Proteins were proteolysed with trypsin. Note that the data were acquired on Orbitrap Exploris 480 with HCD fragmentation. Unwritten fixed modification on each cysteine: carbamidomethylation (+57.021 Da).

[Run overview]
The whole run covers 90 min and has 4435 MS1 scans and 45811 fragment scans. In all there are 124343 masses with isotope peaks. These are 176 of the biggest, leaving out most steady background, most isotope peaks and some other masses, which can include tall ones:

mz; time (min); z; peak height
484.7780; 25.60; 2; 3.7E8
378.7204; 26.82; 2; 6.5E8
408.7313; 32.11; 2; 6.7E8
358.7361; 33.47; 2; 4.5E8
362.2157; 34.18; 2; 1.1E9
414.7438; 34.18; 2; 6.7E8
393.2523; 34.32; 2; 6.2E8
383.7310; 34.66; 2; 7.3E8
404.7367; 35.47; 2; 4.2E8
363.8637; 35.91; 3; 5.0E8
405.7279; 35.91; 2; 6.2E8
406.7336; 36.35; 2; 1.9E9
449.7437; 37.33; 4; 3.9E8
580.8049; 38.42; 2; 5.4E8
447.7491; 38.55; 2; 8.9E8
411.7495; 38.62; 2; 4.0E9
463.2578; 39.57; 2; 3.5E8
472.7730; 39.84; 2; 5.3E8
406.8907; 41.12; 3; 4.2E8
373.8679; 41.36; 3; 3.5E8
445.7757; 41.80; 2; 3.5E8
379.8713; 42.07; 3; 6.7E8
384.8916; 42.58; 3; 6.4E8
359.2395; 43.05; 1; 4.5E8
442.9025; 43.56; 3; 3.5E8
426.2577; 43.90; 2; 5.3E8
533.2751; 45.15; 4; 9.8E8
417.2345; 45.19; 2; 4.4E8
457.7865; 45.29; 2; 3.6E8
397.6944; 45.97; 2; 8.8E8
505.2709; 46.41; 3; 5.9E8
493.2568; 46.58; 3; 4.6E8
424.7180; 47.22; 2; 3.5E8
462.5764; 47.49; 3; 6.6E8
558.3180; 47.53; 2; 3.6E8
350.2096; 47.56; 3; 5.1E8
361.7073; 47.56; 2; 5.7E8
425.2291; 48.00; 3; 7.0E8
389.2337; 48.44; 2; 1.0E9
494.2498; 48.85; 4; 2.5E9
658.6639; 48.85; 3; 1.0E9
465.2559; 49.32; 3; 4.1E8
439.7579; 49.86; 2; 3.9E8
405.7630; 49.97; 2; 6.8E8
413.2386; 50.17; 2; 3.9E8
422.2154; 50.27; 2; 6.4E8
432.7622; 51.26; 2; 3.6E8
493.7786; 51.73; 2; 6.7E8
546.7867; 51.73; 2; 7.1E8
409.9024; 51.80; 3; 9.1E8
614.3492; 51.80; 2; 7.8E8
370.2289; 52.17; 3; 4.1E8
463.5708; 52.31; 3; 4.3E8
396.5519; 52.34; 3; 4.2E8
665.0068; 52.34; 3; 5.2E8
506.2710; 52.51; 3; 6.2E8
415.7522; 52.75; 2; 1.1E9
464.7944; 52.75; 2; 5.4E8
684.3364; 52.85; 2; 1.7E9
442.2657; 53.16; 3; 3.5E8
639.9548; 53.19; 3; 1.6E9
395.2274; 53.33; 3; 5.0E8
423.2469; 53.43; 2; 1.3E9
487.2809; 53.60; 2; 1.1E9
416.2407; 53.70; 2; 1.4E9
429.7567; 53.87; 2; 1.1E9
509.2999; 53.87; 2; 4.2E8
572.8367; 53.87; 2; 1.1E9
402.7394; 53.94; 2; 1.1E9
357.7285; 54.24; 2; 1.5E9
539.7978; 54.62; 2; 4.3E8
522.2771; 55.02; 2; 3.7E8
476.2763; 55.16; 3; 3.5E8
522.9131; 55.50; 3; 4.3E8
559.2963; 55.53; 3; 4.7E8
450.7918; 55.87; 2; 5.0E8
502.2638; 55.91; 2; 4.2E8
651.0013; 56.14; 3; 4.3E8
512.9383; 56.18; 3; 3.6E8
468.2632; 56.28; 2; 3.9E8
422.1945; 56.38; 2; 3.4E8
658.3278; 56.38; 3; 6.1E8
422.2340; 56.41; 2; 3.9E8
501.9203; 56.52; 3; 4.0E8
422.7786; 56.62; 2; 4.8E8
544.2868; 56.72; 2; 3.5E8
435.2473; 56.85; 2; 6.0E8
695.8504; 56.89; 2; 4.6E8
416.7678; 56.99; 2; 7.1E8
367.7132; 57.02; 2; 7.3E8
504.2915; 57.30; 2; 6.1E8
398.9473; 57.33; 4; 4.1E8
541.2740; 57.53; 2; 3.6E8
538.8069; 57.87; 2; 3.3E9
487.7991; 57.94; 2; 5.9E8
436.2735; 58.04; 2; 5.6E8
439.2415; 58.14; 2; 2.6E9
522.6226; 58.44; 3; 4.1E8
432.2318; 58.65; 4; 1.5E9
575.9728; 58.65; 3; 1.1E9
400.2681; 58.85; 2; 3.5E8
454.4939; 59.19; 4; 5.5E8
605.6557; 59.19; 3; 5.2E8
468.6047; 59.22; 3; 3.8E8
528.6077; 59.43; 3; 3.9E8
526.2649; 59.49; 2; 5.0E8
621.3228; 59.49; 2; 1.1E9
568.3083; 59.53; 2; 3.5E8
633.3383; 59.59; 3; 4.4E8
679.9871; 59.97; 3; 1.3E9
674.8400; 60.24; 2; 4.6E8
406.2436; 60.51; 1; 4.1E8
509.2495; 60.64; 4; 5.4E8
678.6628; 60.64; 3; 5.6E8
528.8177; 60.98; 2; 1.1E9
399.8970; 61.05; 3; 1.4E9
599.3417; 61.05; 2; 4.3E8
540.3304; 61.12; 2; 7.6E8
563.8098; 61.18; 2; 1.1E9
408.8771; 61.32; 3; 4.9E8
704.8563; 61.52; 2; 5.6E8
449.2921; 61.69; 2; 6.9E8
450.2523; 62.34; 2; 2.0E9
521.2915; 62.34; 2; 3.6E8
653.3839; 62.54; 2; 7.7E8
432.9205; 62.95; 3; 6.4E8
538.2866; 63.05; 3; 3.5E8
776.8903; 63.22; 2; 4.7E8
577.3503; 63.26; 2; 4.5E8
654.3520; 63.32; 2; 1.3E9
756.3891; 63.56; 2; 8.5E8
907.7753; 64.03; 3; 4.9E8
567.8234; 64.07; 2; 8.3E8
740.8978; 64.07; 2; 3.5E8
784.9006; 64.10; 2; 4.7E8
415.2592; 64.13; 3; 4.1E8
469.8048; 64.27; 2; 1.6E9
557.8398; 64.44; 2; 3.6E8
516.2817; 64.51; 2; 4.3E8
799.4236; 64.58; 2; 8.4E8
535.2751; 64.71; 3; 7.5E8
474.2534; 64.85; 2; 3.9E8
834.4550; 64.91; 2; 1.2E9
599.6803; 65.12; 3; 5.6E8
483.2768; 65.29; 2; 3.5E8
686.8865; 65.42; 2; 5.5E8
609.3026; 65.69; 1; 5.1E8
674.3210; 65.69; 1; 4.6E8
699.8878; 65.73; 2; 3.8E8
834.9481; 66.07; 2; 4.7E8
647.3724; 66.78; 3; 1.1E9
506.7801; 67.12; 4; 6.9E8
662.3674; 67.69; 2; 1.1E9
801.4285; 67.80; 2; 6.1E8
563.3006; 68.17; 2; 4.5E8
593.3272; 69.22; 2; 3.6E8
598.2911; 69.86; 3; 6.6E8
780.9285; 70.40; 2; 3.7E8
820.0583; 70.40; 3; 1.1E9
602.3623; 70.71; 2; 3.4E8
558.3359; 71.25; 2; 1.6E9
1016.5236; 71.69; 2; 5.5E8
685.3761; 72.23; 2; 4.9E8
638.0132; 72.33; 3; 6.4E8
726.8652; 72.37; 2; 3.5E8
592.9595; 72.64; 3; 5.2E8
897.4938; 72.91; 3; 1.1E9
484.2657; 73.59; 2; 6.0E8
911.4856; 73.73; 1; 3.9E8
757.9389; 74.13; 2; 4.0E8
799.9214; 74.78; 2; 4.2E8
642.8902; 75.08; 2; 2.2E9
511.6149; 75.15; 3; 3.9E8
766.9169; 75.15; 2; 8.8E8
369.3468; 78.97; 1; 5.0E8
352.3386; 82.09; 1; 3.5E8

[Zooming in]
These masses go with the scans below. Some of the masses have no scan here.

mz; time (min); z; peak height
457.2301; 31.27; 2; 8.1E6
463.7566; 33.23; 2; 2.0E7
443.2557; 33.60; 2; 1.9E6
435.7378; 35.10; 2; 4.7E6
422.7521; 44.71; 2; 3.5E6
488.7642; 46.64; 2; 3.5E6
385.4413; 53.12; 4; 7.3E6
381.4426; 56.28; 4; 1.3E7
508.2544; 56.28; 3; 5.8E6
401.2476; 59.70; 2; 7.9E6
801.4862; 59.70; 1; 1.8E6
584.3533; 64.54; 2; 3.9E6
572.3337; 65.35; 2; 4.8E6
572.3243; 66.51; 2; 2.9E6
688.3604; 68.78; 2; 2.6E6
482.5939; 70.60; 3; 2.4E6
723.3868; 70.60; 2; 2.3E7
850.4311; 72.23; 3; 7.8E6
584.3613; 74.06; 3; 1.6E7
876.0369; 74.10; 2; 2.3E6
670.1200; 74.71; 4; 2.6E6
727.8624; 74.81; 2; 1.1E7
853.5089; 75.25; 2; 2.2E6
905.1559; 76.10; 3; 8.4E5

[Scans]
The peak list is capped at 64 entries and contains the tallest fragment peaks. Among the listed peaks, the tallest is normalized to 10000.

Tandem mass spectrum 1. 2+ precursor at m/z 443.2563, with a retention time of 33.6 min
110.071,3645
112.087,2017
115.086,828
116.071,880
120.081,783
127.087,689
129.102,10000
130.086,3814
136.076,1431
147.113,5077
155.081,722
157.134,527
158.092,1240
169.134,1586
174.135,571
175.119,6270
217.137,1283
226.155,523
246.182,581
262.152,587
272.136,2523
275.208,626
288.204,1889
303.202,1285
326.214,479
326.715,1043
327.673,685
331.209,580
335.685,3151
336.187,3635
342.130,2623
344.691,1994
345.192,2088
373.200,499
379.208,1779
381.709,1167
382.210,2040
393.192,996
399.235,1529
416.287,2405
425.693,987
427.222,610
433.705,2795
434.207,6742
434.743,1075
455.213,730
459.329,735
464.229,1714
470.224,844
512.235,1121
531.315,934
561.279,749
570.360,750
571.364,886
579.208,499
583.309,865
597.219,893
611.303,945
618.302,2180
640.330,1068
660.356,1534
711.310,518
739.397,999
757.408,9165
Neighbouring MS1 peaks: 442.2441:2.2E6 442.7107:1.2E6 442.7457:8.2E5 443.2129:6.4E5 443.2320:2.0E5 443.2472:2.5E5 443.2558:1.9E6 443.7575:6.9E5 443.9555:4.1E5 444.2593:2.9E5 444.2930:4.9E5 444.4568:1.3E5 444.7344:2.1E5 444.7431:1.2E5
Best candidate: KPEDIGVK
Chance of being right: 0.99
Peak assignments: y1-H2O (129.102) | y1-NH3 (130.086) | y1 (147.113) | b2 (226.155) | y2 (246.182) | y3 (303.202) | int PED (342.130) | y7²⁺ (379.208) | y4 (416.287) | p-NH3²⁺ (434.743) | int PEDI (455.213) | b4 (470.224) | int PEDIG (512.235) | y5 (531.315) | b5 (583.309) | int PEDIGV (611.303) | b6 (640.330) | y6 (660.356) | b7 (739.397) | y7 (757.408)

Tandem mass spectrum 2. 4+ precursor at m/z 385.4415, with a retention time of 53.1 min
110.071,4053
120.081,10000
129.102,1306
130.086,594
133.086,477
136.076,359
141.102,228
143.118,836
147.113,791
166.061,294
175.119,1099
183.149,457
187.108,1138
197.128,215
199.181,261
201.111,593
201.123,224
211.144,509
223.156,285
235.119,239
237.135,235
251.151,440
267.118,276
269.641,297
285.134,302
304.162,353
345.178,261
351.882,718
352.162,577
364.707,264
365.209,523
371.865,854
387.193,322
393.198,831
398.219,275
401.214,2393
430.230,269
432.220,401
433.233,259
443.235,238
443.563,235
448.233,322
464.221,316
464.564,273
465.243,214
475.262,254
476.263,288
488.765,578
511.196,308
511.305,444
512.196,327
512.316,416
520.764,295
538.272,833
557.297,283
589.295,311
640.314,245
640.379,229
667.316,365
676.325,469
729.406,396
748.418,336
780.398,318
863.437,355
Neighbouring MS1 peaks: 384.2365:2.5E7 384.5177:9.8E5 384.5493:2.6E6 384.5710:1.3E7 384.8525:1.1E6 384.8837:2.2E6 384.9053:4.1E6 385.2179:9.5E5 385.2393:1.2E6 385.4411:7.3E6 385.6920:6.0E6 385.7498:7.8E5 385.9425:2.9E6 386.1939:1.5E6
Best candidate: FDVHLM(+15.99)IEHPER
Chance of being right: 0.99
Peak assignments: imm(H) (110.071) | imm(F) (120.081) | y1 (175.119) | y3²⁺ (201.111) | int HL-CO (223.156) | int HP (235.119) | int VH (237.135) | int HL (251.151) | y4²⁺ (269.641) | y2 (304.162) | int DVH (352.162) | y9³⁺ (393.198) | y3 (401.214) | y7-CH4SO²⁺ (432.220) | y7²⁺ (464.221) | y11³⁺ (464.564) | int DVHL (465.243) | y8-CH4SO²⁺ (488.765) | y8²⁺ (520.764) | y4 (538.272) | y9-CH4SO²⁺ (557.297) | y9²⁺ (589.295) | y5 (667.316) | y6 (780.398) | y7-CH4SO (863.437)

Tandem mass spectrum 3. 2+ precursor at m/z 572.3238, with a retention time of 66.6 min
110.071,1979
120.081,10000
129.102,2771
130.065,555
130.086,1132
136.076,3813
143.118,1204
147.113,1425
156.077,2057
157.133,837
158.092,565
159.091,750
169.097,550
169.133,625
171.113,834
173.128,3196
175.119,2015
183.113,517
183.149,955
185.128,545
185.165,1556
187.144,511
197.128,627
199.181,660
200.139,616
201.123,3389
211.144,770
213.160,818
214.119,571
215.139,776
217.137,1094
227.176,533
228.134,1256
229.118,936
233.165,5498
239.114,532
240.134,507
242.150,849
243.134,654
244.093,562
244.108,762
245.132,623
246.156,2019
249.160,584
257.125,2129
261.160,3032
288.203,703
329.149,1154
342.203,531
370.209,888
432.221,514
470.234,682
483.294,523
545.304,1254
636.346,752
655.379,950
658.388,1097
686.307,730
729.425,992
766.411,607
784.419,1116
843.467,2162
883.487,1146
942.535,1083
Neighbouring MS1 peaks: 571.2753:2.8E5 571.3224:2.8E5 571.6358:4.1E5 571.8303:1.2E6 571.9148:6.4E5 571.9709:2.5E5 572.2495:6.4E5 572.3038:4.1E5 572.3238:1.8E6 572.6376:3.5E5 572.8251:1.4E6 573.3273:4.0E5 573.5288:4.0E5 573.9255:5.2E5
Best candidate: FLVETALLTH
Chance of being right: 0.99
Peak assignments: imm(H) (110.071) | imm(F) (120.081) | y1 (156.077) | a2 (233.165) | y2-H2O (239.114) | y2 (257.125) | b2 (261.160) | int LVE (342.203) | y3 (370.209) | y4 (483.294) | y6 (655.379) | y7-H2O (766.411) | y7 (784.419) | y8 (883.487)

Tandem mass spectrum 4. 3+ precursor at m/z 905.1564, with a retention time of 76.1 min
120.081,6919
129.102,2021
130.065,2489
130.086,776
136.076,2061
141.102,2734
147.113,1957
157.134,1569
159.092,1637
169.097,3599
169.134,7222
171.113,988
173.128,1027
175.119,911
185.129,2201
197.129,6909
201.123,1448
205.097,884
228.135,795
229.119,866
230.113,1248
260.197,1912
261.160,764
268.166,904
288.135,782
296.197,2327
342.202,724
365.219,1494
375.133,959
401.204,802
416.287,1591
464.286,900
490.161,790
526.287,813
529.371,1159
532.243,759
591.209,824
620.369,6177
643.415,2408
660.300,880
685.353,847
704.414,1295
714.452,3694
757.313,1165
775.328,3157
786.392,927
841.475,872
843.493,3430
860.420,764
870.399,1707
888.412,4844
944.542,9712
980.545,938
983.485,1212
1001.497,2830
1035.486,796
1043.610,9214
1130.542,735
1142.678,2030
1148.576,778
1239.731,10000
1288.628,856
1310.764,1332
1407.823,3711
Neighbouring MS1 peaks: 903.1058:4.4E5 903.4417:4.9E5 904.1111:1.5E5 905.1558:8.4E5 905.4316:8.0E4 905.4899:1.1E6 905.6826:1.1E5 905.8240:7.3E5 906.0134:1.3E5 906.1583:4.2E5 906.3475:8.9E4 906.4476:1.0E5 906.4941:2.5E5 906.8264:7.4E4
Best candidate: LATDMQDILFGTPAPVVTEANLGVLK
Chance of being right: 0.99
Peak assignments: imm(F) (120.081) | y1-H2O (129.102) | y1-NH3 (130.086) | int PA-CO (141.102) | y1 (147.113) | a2 (157.134) | int PA (169.097) | int PV-CO (169.134) | int LG (171.113) | int VT-CO (173.128) | b2 (185.129) | int PV (197.129) | int VT (201.123) | int FG (205.097) | int NL (228.135) | int DI (229.119) | y2 (260.197) | int LF (261.160) | b3-H2O (268.166) | int PVV (296.197) | int DIL (342.202) | int PAPV (365.219) | int DMQ (375.133) | b4 (401.204) | y4 (416.287) | int PAPVV (464.286) | int DMQD (490.161) | int PVVTE (526.287) | y5 (529.371) | b5 (532.243) | y12²⁺ (620.369) | y6 (643.415) | b6 (660.300) | y14²⁺ (704.414) | y7 (714.452) | b7-H2O (757.313) | b7 (775.328) | y8 (843.493) | a8 (860.420) | b8-H2O (870.399) | b8 (888.412) | y9 (944.542) | b9-H2O (983.485) | b9 (1001.497) | y10 (1043.610) | y11 (1142.678) | b10 (1148.576) | y12 (1239.731) | b12-H2O (1288.628) | y13 (1310.764) | y14 (1407.823)

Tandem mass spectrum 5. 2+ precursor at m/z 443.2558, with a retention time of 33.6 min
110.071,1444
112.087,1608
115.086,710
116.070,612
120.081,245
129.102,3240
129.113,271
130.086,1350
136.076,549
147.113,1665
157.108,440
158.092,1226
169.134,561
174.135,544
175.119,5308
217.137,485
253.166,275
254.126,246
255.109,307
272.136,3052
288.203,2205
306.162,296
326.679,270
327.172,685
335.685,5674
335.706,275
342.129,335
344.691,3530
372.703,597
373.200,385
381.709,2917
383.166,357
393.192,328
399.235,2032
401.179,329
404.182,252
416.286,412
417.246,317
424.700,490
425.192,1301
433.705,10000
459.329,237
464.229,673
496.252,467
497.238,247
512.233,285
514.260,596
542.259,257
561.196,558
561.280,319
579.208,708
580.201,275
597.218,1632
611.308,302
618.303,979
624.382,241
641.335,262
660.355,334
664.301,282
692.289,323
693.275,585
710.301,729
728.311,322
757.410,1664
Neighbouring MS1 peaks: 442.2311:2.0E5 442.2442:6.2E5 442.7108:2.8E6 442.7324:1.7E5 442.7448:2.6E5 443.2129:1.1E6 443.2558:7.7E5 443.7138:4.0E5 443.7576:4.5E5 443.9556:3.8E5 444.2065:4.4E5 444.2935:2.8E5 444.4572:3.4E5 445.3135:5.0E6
Same precursor as scan 1 and at about the same time. The peaks in common include that scan's y1, y4, y6 and y7.
Best candidate: KPEDIGVK
Chance of being right: 0.90
Peak assignments: y1-H2O (129.102) | y1-NH3 (130.086) | y1 (147.113) | y4 (416.286) | y6 (660.355) | y7 (757.410)

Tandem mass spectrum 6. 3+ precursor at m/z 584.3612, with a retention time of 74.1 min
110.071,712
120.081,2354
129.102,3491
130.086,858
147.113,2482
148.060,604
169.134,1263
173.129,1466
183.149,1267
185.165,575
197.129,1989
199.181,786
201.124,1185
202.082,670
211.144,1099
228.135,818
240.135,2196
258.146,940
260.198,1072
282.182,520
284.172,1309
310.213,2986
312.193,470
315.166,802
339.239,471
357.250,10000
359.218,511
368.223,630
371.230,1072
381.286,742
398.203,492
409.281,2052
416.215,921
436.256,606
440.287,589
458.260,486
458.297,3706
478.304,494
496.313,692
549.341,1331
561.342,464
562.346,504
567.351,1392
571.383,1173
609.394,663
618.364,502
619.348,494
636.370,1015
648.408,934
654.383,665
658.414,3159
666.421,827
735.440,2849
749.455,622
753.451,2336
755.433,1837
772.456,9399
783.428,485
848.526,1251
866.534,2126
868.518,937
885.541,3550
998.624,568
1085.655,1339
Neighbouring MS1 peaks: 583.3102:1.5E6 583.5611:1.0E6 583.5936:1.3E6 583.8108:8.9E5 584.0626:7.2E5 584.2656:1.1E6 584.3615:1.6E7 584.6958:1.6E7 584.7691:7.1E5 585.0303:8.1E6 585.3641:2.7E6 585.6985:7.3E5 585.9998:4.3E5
Best candidate: EKPVLVSLINSLTPLK
Chance of being right: 0.99
Peak assignments: y1-H2O (129.102) | y1-NH3 (130.086) | y1 (147.113) | int PV-CO (169.134) | int SL-CO (173.129) | int PL-CO (183.149) | int PV (197.129) | int SL (201.124) | int NS (202.082) | int PL (211.144) | int IN (228.135) | b2-H2O (240.135) | b2 (258.146) | y2 (260.198) | int PVL (310.213) | int LTP (312.193) | int INS (315.166) | y3-H2O (339.239) | y3 (357.250) | b7-H2O²⁺ (368.223) | int PVLV (409.281) | int NSLT (416.215) | b4-H2O (436.256) | y4-H2O (440.287) | y4 (458.297) | int PVLVS (496.313) | b5-H2O (549.341) | b5 (567.351) | y5 (571.383) | int PVLVSL (609.394) | b6-H2O (648.408) | y6 (658.414) | b6 (666.421) | b7-H2O (735.440) | b7 (753.451) | y7-NH3 (755.433) | y7 (772.456) | b8-H2O (848.526) | b8 (866.534) | y8-NH3 (868.518) | y8 (885.541) | y9 (998.624) | y10 (1085.655)

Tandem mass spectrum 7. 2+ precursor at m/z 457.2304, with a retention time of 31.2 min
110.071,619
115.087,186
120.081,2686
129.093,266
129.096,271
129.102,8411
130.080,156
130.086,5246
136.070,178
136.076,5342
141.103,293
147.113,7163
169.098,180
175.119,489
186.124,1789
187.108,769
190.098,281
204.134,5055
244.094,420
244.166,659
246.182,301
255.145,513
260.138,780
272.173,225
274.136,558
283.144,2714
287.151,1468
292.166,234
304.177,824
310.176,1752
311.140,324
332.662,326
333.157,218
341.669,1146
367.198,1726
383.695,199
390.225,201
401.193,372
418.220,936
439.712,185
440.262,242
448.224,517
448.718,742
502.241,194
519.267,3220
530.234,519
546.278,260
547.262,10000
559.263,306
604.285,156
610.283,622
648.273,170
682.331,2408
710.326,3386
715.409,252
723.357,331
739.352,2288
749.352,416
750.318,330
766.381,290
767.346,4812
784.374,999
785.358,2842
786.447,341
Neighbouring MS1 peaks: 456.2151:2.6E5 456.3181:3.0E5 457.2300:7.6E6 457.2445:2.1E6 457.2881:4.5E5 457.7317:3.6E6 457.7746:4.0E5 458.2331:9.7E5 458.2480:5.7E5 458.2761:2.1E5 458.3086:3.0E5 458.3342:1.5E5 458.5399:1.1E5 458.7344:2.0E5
Best candidate: FRNEYGK
Chance of being right: 0.99
Peak assignments: imm(F) (120.081) | y1-H2O (129.102) | y1-NH3 (130.086) | imm(Y) (136.076) | y1 (147.113) | y2-H2O (186.124) | y2-NH3 (187.108) | y2 (204.134) | int NE (244.094) | b4²⁺ (274.136) | b2-NH3 (287.151) | b2 (304.177) | y3 (367.198) | y6²⁺ (383.695) | a3 (390.225) | b3-NH3 (401.193) | b3 (418.220) | p-H2O²⁺ (448.224) | p-NH3²⁺ (448.718) | a4 (519.267) | b4-NH3 (530.234) | b4 (547.262) | y5 (610.283) | a5 (682.331) | b5 (710.326) | a6 (739.352) | y6-NH3 (749.352) | b6-NH3 (750.318) | y6 (766.381) | b6 (767.346)

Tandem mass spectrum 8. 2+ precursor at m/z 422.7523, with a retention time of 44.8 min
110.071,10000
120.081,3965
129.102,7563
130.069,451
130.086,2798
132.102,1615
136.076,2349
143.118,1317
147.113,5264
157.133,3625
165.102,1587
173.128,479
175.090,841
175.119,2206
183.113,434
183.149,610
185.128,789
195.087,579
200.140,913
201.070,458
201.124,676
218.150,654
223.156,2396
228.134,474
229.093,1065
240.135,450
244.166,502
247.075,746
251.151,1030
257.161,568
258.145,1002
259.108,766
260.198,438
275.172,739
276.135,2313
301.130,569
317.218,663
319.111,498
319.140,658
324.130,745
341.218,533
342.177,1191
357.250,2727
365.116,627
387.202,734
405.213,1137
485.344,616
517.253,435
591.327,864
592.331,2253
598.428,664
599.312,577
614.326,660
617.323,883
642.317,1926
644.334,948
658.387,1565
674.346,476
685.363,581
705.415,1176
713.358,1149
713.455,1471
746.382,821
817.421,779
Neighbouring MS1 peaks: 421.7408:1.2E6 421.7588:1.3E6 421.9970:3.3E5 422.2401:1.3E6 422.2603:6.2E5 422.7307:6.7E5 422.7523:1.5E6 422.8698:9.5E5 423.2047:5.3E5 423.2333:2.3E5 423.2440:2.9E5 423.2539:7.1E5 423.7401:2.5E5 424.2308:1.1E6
Best candidate: MDLKPIK
Chance of being right: 0.90
Other possibilities: MDIKPIK - 0.05
Peak assignments (first sequence): y1-H2O (129.102) | y1-NH3 (130.086) | y1 (147.113) | b2 (247.075) | y2 (260.198) | y3 (357.250) | y4 (485.344) | y5 (598.428) | y6 (713.455)

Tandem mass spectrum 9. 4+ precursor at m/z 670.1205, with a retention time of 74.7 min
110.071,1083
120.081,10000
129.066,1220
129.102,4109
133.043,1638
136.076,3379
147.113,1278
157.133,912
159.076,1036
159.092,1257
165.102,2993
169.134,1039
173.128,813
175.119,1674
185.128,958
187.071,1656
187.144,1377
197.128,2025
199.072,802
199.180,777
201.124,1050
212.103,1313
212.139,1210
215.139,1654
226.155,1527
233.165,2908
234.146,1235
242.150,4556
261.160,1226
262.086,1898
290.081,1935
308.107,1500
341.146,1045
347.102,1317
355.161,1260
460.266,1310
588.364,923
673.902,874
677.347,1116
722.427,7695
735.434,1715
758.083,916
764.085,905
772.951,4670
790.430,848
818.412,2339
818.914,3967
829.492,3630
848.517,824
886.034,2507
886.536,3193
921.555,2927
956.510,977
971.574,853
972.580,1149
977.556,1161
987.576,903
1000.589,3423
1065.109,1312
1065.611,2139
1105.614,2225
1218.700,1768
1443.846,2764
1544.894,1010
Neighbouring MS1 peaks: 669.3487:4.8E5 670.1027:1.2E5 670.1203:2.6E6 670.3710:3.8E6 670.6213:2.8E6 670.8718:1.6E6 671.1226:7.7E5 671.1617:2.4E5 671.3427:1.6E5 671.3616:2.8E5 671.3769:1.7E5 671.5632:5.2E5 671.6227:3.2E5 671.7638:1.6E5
Best candidate: GALFCEGTAIITPKLQEIFKWVR
Chance of being right: 0.99
Peak assignments: imm(F) (120.081) | b2 (129.066) | imm(C(cam)) (133.043) | int AL-CO (157.133) | int GT (159.076) | imm(W) (159.092) | y1 (175.119) | int AL (185.128) | int EG (187.071) | int IT-CO (187.144) | int IT-H2O (197.128) | int IT (215.139) | int PK (226.155) | int LF-CO (233.165) | b3 (242.150) | int LF (261.160) | int CE-CO (262.086) | int CE (290.081) | int FC (308.107) | int CEG (347.102) | y3 (460.266) | y4 (588.364) | y10²⁺ (673.902) | y11²⁺ (722.427) | y5 (735.434) | y12²⁺ (772.951) | y13²⁺ (829.492) | y6 (848.517) | y14²⁺ (886.034) | y14²⁺ M+1 (886.536) | y15²⁺ (921.555) | y7 (977.556) | y17²⁺ (1000.589) | y18²⁺ (1065.109) | y18²⁺ M+1 (1065.611) | y8 (1105.614) | y9 (1218.700) | y11 (1443.846) | y12 (1544.894)

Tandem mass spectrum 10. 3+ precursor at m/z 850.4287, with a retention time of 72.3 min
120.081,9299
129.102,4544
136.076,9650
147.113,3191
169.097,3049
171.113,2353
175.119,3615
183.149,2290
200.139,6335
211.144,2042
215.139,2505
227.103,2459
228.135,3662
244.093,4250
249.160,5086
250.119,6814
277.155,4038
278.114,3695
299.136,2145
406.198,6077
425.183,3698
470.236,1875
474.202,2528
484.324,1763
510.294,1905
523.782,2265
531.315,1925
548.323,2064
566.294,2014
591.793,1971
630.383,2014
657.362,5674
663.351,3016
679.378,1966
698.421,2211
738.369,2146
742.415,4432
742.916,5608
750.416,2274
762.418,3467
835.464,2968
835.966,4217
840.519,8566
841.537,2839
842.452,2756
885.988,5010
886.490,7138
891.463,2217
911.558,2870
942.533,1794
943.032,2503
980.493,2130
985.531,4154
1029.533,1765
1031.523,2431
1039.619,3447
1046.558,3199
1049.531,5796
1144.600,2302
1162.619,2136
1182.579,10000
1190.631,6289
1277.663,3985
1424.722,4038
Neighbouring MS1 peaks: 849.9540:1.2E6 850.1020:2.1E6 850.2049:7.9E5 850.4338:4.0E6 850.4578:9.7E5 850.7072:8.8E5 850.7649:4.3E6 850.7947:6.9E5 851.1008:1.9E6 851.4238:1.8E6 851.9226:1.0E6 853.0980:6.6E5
Best candidate: GADMVFVTAGMGGGTGTGAAPIVAEIAK
Chance of being right: 0.90
Peak assignments: imm(F) (120.081) | y1-H2O (129.102) | y1 (147.113) | y2-H2O (200.139) | b3 (244.093) | b5 (474.202) | y5 (531.315) | y6 (630.383) | y8 (840.519) | y9 (911.558) | y23-H2O²⁺ (1029.533) | y11 (1039.619) | y25-H2O²⁺ (1144.600)

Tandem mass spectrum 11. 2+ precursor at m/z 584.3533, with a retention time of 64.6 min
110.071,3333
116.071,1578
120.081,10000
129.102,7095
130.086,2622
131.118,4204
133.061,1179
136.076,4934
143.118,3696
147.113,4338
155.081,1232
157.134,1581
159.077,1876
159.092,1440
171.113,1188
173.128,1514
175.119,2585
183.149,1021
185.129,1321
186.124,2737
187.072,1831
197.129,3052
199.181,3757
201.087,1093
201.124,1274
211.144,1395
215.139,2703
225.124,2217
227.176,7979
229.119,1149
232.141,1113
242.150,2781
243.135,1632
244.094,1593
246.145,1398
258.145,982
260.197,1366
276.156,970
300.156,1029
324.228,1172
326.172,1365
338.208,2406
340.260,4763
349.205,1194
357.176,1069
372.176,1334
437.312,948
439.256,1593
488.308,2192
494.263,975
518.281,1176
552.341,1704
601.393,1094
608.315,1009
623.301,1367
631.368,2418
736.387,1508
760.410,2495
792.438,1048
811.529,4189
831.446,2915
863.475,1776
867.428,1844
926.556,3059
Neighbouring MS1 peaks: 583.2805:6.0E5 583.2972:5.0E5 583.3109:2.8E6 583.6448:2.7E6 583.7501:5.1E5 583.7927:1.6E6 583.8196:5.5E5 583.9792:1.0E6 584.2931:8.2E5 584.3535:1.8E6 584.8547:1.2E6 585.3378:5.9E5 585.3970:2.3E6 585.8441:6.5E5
Best candidate: LQDPLILVEK
Chance of being right: 0.99
Peak assignments: y1-H2O (129.102) | y1-NH3 (130.086) | y1 (147.113) | b2-NH3 (225.124) | b2 (242.150) | y2-H2O (258.145) | y2 (276.156) | b3 (357.176) | y4 (488.308) | y5 (601.393) | y7 (811.529) | y8 (926.556)

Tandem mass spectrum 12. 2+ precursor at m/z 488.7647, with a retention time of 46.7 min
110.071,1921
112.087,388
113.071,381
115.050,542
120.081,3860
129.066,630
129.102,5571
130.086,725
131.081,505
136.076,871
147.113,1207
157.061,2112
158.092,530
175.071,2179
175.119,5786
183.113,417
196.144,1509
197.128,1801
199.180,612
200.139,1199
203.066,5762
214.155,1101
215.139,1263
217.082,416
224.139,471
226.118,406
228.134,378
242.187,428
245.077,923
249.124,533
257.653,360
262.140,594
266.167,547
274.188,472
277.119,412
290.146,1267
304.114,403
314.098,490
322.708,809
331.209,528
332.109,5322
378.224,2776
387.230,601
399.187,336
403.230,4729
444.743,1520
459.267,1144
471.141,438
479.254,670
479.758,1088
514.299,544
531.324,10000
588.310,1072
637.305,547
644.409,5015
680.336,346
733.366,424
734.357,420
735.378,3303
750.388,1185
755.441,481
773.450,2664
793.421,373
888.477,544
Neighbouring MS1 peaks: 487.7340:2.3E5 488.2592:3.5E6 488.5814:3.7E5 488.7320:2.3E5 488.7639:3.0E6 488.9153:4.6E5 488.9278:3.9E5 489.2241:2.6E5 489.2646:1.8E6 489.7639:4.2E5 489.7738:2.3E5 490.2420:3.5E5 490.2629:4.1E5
Best candidate: QIFEQGVR
Chance of being right: 0.99
Peak assignments: imm(R-NH3) (112.087) | imm(F) (120.081) | y1-NH3 (158.092) | y1 (175.119) | a2 (214.155) | b2-H2O (224.139) | y2 (274.188) | y3 (331.209) | y4 (459.267) | p-H2O²⁺ (479.758) | y5 (588.310) | y6 (735.378)

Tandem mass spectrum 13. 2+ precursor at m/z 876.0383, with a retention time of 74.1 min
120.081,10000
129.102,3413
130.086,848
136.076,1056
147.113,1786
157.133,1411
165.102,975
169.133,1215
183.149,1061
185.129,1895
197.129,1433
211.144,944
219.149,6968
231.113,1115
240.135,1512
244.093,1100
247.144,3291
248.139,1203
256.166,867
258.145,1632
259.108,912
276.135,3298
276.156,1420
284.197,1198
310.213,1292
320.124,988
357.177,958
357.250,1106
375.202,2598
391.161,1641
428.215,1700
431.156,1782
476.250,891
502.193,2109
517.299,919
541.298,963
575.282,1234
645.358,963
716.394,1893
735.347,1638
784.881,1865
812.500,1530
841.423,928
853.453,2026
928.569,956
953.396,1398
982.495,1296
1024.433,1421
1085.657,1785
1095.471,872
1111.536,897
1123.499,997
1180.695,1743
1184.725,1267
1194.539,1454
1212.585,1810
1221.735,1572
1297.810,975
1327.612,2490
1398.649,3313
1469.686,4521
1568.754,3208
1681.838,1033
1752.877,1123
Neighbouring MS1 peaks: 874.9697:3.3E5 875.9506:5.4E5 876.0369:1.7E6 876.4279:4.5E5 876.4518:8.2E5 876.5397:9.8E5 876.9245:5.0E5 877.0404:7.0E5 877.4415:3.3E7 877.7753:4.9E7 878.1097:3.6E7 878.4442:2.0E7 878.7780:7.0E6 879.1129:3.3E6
The same neutral mass as scan 6, in a different charge state and at about the same time. Recurring here: scan 6's b2, y1, y3 and y10.
Best candidate: EKPVLVSLINSLTPLK
Chance of being right: 0.90
Peak assignments: y1-H2O (129.102) | y1-NH3 (130.086) | y1 (147.113) | b2-H2O (240.135) | b2 (258.145) | y3 (357.250) | y10 (1085.657) | b11 (1180.695) | y11 (1184.725) | y12 (1297.810)

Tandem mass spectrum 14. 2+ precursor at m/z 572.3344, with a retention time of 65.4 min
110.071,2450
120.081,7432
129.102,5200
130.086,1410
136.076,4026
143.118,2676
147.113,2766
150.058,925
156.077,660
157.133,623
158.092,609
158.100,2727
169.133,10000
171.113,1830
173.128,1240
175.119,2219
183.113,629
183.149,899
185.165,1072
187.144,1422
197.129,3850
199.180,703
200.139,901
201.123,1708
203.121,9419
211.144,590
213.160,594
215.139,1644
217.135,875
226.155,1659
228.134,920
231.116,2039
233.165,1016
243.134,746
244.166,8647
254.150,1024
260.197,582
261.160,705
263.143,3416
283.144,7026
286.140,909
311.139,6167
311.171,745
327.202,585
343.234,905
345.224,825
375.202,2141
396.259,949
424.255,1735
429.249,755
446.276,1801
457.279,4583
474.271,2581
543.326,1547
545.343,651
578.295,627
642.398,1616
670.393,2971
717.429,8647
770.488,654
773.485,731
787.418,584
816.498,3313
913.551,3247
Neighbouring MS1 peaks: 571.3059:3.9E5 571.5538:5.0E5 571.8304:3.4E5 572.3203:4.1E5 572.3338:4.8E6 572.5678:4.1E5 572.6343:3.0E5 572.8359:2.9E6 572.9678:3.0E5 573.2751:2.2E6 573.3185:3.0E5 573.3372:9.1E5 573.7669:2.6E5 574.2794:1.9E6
Best candidate: MVPVGGLFVPK
Chance of being right: 0.99
Peak assignments: imm(F) (120.081) | y1-H2O (129.102) | y1-NH3 (130.086) | y1 (147.113) | a2 (203.121) | y2-H2O (226.155) | int GGL (228.134) | b2 (231.116) | y2 (244.166) | int PVG (254.150) | int PVGG (311.171) | int VGGL (327.202) | y3 (343.234) | int GGLF (375.202) | int PVGGL (424.255) | y9²⁺ (457.279) | y7 (717.429) | y8 (816.498) | y9 (913.551)

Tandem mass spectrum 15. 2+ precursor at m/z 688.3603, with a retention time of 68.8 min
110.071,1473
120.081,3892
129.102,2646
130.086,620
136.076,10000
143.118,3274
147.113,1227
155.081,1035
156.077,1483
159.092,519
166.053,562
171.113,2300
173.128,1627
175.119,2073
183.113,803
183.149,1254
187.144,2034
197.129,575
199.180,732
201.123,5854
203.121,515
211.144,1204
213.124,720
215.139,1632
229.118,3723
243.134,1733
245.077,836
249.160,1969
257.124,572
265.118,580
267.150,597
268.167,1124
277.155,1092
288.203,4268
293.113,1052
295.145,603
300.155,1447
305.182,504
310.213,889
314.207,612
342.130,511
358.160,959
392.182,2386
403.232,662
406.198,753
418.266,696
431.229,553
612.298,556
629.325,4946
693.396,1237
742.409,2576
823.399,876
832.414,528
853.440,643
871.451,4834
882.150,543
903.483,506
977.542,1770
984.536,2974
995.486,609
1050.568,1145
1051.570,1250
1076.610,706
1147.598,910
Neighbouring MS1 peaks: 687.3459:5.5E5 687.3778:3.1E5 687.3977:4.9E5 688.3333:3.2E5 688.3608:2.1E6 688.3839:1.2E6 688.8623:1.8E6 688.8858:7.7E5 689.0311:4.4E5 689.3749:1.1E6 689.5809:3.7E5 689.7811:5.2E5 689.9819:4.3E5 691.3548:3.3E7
Best candidate: DLYIEIPEDIR
Chance of being right: 0.99
Peak assignments: imm(Y) (136.076) | y1 (175.119) | int IP-CO (183.149) | a2 (201.123) | int IP (211.144) | int IE-CO (215.139) | b2 (229.118) | int IE (243.134) | int ED (245.077) | int LY-CO (249.160) | int LY (277.155) | y2 (288.203) | int PED (342.130) | int EDI (358.160) | b3 (392.182) | y3 (403.232) | int YIE (406.198) | y5-NH3 (612.298) | y5 (629.325) | y6 (742.409) | y7-H2O (853.440) | y7 (871.451) | y8 (984.536) | y9 (1147.598)
Likely also present: GIEVGNIFQLGTK, charge 2, m/z 688.38; its peaks: y1 (147.113) | b2 (171.113) | b3 (300.155) | y3 (305.182) | y4 (418.266) | y6 (693.396) | y9 (977.542) | y10 (1076.610)

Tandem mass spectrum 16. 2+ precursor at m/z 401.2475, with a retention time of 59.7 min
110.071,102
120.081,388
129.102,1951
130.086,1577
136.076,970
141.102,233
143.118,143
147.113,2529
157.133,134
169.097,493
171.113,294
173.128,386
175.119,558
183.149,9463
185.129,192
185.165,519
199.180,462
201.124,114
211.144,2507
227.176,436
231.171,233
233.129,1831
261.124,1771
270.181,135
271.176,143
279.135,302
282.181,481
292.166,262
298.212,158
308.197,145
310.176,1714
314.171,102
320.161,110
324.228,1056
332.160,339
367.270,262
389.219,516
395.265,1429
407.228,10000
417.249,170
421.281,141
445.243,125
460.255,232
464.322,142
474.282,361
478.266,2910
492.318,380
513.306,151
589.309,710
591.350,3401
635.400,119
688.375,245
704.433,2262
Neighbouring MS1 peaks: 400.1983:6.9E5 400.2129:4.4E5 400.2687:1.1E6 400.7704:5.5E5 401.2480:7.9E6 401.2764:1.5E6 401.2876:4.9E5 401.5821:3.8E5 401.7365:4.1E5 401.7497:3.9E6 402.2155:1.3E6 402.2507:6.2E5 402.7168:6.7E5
Best candidate: PILAPYK
Chance of being right: 0.99
Peak assignments: y1-H2O (129.102) | y1-NH3 (130.086) | imm(Y) (136.076) | int AP-CO (141.102) | y1 (147.113) | int LA-CO (157.133) | int AP (169.097) | a2 (183.149) | int LA (185.129) | int IL-CO (199.180) | b2 (211.144) | int IL (227.176) | int PY-CO (233.129) | int PY (261.124) | int LAP (282.181) | y2-H2O (292.166) | int ILA (298.212) | y2 (310.176) | b3 (324.228) | int APY (332.160) | a4 (367.270) | y3-H2O (389.219) | b4 (395.265) | y3 (407.228) | int LAPY (445.243) | y4-H2O (460.255) | a5 (464.322) | y4 (478.266) | b5 (492.318) | y5 (591.350) | y6 (704.433)

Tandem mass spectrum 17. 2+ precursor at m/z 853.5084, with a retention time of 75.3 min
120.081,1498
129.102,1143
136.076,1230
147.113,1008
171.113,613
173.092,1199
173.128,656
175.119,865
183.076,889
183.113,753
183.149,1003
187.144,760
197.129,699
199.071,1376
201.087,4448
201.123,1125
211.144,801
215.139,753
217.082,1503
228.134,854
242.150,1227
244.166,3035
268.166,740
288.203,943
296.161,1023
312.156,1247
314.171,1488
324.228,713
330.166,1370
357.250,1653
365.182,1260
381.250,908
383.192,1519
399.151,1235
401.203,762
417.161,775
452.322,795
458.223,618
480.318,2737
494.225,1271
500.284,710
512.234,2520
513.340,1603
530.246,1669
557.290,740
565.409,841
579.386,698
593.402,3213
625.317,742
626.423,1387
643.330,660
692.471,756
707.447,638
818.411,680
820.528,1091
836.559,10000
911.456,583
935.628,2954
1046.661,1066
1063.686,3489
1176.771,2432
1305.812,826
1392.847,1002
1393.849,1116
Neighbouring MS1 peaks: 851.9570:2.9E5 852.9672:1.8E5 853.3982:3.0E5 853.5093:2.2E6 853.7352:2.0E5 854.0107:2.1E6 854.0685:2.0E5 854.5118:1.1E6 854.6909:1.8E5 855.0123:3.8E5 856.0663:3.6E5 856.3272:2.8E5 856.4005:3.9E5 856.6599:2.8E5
Best candidate: EALSEIQVPILGVLPK
Chance of being right: 0.99
Peak assignments: y1-H2O (129.102) | y1 (147.113) | int LG (171.113) | a2 (173.092) | int LS-CO (173.128) | b2-H2O (183.076) | int LS-H2O (183.113) | int PI-CO (183.149) | int VP (197.129) | int SE-H2O (199.071) | b2 (201.087) | int LS (201.123) | int PI (211.144) | int SE (217.082) | int QV (228.134) | int IQ (242.150) | y2 (244.166) | b3-H2O (296.161) | int LSE-H2O (312.156) | b3 (314.171) | int PIL (324.228) | int LSE (330.166) | y3 (357.250) | int PILG (381.250) | b4-H2O (383.192) | b4 (401.203) | int SEIQ (458.223) | int PILGV (480.318) | b5-H2O (512.234) | y5 (513.340) | b5 (530.246) | int PILGVL (593.402) | b6-H2O (625.317) | y6 (626.423) | b6 (643.330) | y8 (836.559) | y9 (935.628) | y10-NH3 (1046.661) | y10 (1063.686) | y11 (1176.771) | y12 (1305.812) | y13 (1392.847) | y13 M+1 (1393.849)

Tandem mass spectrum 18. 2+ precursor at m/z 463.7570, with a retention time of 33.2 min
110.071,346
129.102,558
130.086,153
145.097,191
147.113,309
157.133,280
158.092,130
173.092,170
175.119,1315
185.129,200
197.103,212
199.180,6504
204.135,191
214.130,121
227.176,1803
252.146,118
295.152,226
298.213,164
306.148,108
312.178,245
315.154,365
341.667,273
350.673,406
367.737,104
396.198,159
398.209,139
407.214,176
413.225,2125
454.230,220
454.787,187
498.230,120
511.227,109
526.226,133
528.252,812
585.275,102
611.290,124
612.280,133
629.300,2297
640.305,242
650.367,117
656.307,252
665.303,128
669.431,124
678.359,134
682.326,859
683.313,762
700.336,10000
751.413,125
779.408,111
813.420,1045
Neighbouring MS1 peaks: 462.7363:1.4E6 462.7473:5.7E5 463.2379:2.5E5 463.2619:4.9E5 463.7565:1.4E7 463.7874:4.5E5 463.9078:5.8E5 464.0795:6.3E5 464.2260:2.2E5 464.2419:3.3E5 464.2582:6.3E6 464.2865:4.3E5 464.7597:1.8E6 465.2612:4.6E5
Best candidate: LIATDTHR
Chance of being right: 0.99
Peak assignments: imm(H) (110.071) | int AT-CO (145.097) | int IA-CO (157.133) | y1-NH3 (158.092) | int AT (173.092) | y1 (175.119) | int IA (185.129) | a2 (199.180) | b2 (227.176) | y2-NH3 (295.152) | b3 (298.213) | y5-H2O²⁺ (306.148) | y2 (312.178) | y5²⁺ (315.154) | y6-H2O²⁺ (341.667) | y6²⁺ (350.673) | y3-NH3 (396.198) | y7-H2O²⁺ (398.209) | y7²⁺ (407.214) | y3 (413.225) | y4-NH3 (511.227) | y4 (528.252) | y5-H2O (611.290) | y5-NH3 (612.280) | y5 (629.300) | y6-H2O (682.326) | y6-NH3 (683.313) | y6 (700.336) | y7 (813.420)

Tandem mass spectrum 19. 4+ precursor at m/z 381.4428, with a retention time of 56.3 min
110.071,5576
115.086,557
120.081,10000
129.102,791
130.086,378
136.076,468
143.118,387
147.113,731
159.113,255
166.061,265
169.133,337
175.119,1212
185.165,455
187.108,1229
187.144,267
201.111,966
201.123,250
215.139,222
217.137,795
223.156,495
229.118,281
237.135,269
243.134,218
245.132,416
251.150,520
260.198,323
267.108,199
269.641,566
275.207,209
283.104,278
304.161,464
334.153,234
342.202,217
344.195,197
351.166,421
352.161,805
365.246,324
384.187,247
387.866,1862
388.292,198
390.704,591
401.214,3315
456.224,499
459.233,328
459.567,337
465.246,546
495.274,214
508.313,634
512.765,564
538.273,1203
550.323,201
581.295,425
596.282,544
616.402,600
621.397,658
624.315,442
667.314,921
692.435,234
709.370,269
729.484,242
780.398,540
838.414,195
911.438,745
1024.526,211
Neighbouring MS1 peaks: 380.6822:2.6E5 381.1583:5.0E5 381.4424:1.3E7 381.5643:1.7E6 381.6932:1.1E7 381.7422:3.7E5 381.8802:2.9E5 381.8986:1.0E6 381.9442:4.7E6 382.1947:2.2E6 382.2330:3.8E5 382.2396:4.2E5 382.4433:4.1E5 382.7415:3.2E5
Compared with scan 2, the neutral mass is about 15.99 Da lighter. Recurring here: that scan's y1, y2, y3, y3²⁺, y4, y4²⁺, y5 and y6. Moved by the same mass, divided by the ion's charge: that scan's y7²⁺ to 456.224, y8²⁺ to 512.765, y9²⁺ to 581.295, y9³⁺ to 387.866, y11³⁺ to 459.233.
Best candidate: FDVHLMIEHPER
Chance of being right: 0.99
Peak assignments: imm(H) (110.071) | imm(F) (120.081) | y1 (175.119) | y3²⁺ (201.111) | int IE-CO (215.139) | int LM-CO (217.137) | int HL-CO (223.156) | int VH (237.135) | int IE (243.134) | int LM (245.132) | int HL (251.150) | int EH (267.108) | y4²⁺ (269.641) | y2 (304.161) | int DVH (352.161) | y3-NH3 (384.187) | y9³⁺ (387.866) | y6²⁺ (390.704) | y3 (401.214) | y7²⁺ (456.224) | y11³⁺ (459.233) | y11³⁺ M+1 (459.567) | int DVHL (465.246) | int HLMI (495.274) | y8²⁺ (512.765) | y4 (538.273) | y9²⁺ (581.295) | y5 (667.314) | y6 (780.398) | y7 (911.438) | y8 (1024.526)

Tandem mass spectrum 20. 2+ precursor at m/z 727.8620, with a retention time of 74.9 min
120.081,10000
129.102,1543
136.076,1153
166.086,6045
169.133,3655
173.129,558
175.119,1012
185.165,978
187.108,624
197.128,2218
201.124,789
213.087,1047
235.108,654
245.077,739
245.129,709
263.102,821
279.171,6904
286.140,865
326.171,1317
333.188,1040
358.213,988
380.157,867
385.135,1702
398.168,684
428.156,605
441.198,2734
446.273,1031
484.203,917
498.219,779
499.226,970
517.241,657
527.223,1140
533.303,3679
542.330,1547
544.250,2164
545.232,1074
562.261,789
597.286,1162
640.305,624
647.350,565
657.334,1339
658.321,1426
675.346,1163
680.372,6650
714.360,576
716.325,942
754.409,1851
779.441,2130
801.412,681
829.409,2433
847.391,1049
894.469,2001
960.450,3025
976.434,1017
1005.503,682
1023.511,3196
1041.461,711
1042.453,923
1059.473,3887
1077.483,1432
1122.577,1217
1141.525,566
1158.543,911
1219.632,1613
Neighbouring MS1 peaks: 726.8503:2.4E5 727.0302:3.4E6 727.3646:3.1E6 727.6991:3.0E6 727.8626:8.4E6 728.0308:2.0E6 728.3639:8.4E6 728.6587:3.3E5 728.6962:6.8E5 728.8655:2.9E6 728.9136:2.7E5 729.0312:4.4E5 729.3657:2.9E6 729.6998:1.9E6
Best candidate: FGNGSVLGDETVLF
Chance of being right: 0.99
Peak assignments: imm(F) (120.081) | y1 (166.086) | y2 (279.171) | int LGD (286.140) | b6-H2O (544.250) | b6-NH3 (545.232) | b6 (562.261) | a7 (647.350) | b7-H2O (657.334) | b7-NH3 (658.321) | b7 (675.346) | b8-H2O (714.360) | b9 (847.391) | b10 (976.434) | b11-H2O (1059.473) | b11 (1077.483) | b12-H2O (1158.543)

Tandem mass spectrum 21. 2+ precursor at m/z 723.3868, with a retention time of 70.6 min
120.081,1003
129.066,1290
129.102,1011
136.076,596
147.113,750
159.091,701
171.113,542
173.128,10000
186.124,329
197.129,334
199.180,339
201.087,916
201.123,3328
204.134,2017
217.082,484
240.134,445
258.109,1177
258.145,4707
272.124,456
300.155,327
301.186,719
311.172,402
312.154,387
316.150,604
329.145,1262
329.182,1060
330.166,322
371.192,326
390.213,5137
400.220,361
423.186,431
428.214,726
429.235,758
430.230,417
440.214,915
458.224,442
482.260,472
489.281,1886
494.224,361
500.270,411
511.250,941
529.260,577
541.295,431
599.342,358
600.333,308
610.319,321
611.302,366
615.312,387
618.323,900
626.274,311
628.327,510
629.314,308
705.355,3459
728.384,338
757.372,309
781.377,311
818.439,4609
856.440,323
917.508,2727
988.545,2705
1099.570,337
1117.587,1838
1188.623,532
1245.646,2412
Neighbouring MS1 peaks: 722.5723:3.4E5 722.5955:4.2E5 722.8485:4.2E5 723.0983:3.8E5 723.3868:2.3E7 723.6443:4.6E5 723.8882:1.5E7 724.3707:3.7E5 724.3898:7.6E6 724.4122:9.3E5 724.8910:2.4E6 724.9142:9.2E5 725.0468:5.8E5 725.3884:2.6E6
Best candidate: SLGAEAVLSEVWGK
Chance of being right: 0.99
Peak assignments: int GA (129.066) | y1-H2O (129.102) | y1 (147.113) | imm(W) (159.091) | int LG (171.113) | a2 (173.128) | y2-H2O (186.124) | int AE (201.087) | b2 (201.123) | y2 (204.134) | int SE (217.082) | b3-H2O (240.134) | int GAE (258.109) | b3 (258.145) | int AEA (272.124) | int EAV (300.155) | a4 (301.186) | b4-H2O (311.172) | int LSE-H2O (312.154) | int SEV (316.150) | int GAEA (329.145) | b4 (329.182) | int LSE (330.166) | int LGAE (371.192) | y3 (390.213) | int VLSE (429.235) | a5 (430.230) | b5-H2O (440.214) | b5 (458.224) | y4 (489.281) | b6-H2O (511.250) | b6 (529.260) | a7 (600.333) | b7-H2O (610.319) | y5 (618.323) | b7 (628.327) | y6 (705.355) | y7 (818.439) | y8 (917.508) | y9 (988.545) | y10-H2O (1099.570) | y10 (1117.587) | y11 (1188.623) | y12 (1245.646)

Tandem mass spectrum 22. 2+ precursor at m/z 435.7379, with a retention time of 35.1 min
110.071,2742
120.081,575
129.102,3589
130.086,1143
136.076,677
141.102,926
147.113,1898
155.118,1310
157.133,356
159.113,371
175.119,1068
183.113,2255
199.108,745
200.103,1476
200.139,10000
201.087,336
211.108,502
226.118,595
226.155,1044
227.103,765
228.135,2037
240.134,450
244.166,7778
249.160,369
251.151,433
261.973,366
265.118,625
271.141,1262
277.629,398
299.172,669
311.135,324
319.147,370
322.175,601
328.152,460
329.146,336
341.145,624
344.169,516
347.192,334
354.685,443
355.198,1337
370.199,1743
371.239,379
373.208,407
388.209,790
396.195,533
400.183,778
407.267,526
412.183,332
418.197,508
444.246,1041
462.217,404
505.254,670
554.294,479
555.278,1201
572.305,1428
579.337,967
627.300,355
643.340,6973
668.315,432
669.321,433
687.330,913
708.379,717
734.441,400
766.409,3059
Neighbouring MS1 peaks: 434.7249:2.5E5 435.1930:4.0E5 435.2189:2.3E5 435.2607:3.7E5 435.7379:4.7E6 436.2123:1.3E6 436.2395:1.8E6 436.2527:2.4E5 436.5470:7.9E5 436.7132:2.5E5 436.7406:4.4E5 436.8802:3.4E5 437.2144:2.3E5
Best candidate: NLAQAEPK
Chance of being right: 0.99
Peak assignments: y1-H2O (129.102) | y1-NH3 (130.086) | y1 (147.113) | int EP-CO (199.108) | int AQ (200.103) | a2 (200.139) | int AE (201.087) | b2-NH3 (211.108) | y2-H2O (226.155) | int EP (227.103) | b2 (228.135) | y2 (244.166) | int AQA (271.141) | b3 (299.172) | int QAE-H2O (311.135) | y6²⁺ (322.175) | int QAE (329.146) | y3-H2O (355.198) | y3 (373.208) | int AQAE (400.183) | y4 (444.246) | y5-H2O (554.294) | y5-NH3 (555.278) | y5 (572.305) | y6 (643.340)
Likely also present: HIHMTPQDAEK, charge 3, m/z 436.21; its peaks: b2 (251.151) | y3 (347.192) | b3 (388.209) | y4 (462.217) | y6 (687.330)

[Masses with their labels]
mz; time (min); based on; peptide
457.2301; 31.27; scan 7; FRNEYGK
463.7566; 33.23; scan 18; LIATDTHR
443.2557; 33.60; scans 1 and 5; KPEDIGVK
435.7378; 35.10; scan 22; NLAQAEPK
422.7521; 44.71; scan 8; MDLKPIK
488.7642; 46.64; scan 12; QIFEQGVR
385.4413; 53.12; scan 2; FDVHLM(+15.99)IEHPER
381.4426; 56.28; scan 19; FDVHLMIEHPER
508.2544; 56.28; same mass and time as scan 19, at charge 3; FDVHLMIEHPER
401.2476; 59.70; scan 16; PILAPYK
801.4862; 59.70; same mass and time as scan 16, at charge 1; PILAPYK
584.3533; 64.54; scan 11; LQDPLILVEK
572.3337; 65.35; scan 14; MVPVGGLFVPK
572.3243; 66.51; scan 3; FLVETALLTH
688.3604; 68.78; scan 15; DLYIEIPEDIR
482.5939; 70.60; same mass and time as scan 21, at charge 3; SLGAEAVLSEVWGK
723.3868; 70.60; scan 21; SLGAEAVLSEVWGK
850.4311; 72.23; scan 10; GADMVFVTAGMGGGTGTGAAPIVAEIAK
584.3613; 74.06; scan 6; EKPVLVSLINSLTPLK
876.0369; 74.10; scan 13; EKPVLVSLINSLTPLK
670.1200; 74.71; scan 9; GALFCEGTAIITPKLQEIFKWVR
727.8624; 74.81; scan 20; FGNGSVLGDETVLF
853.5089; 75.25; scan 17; EALSEIQVPILGVLPK
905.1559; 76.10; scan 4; LATDMQDILFGTPAPVVTEANLGVLK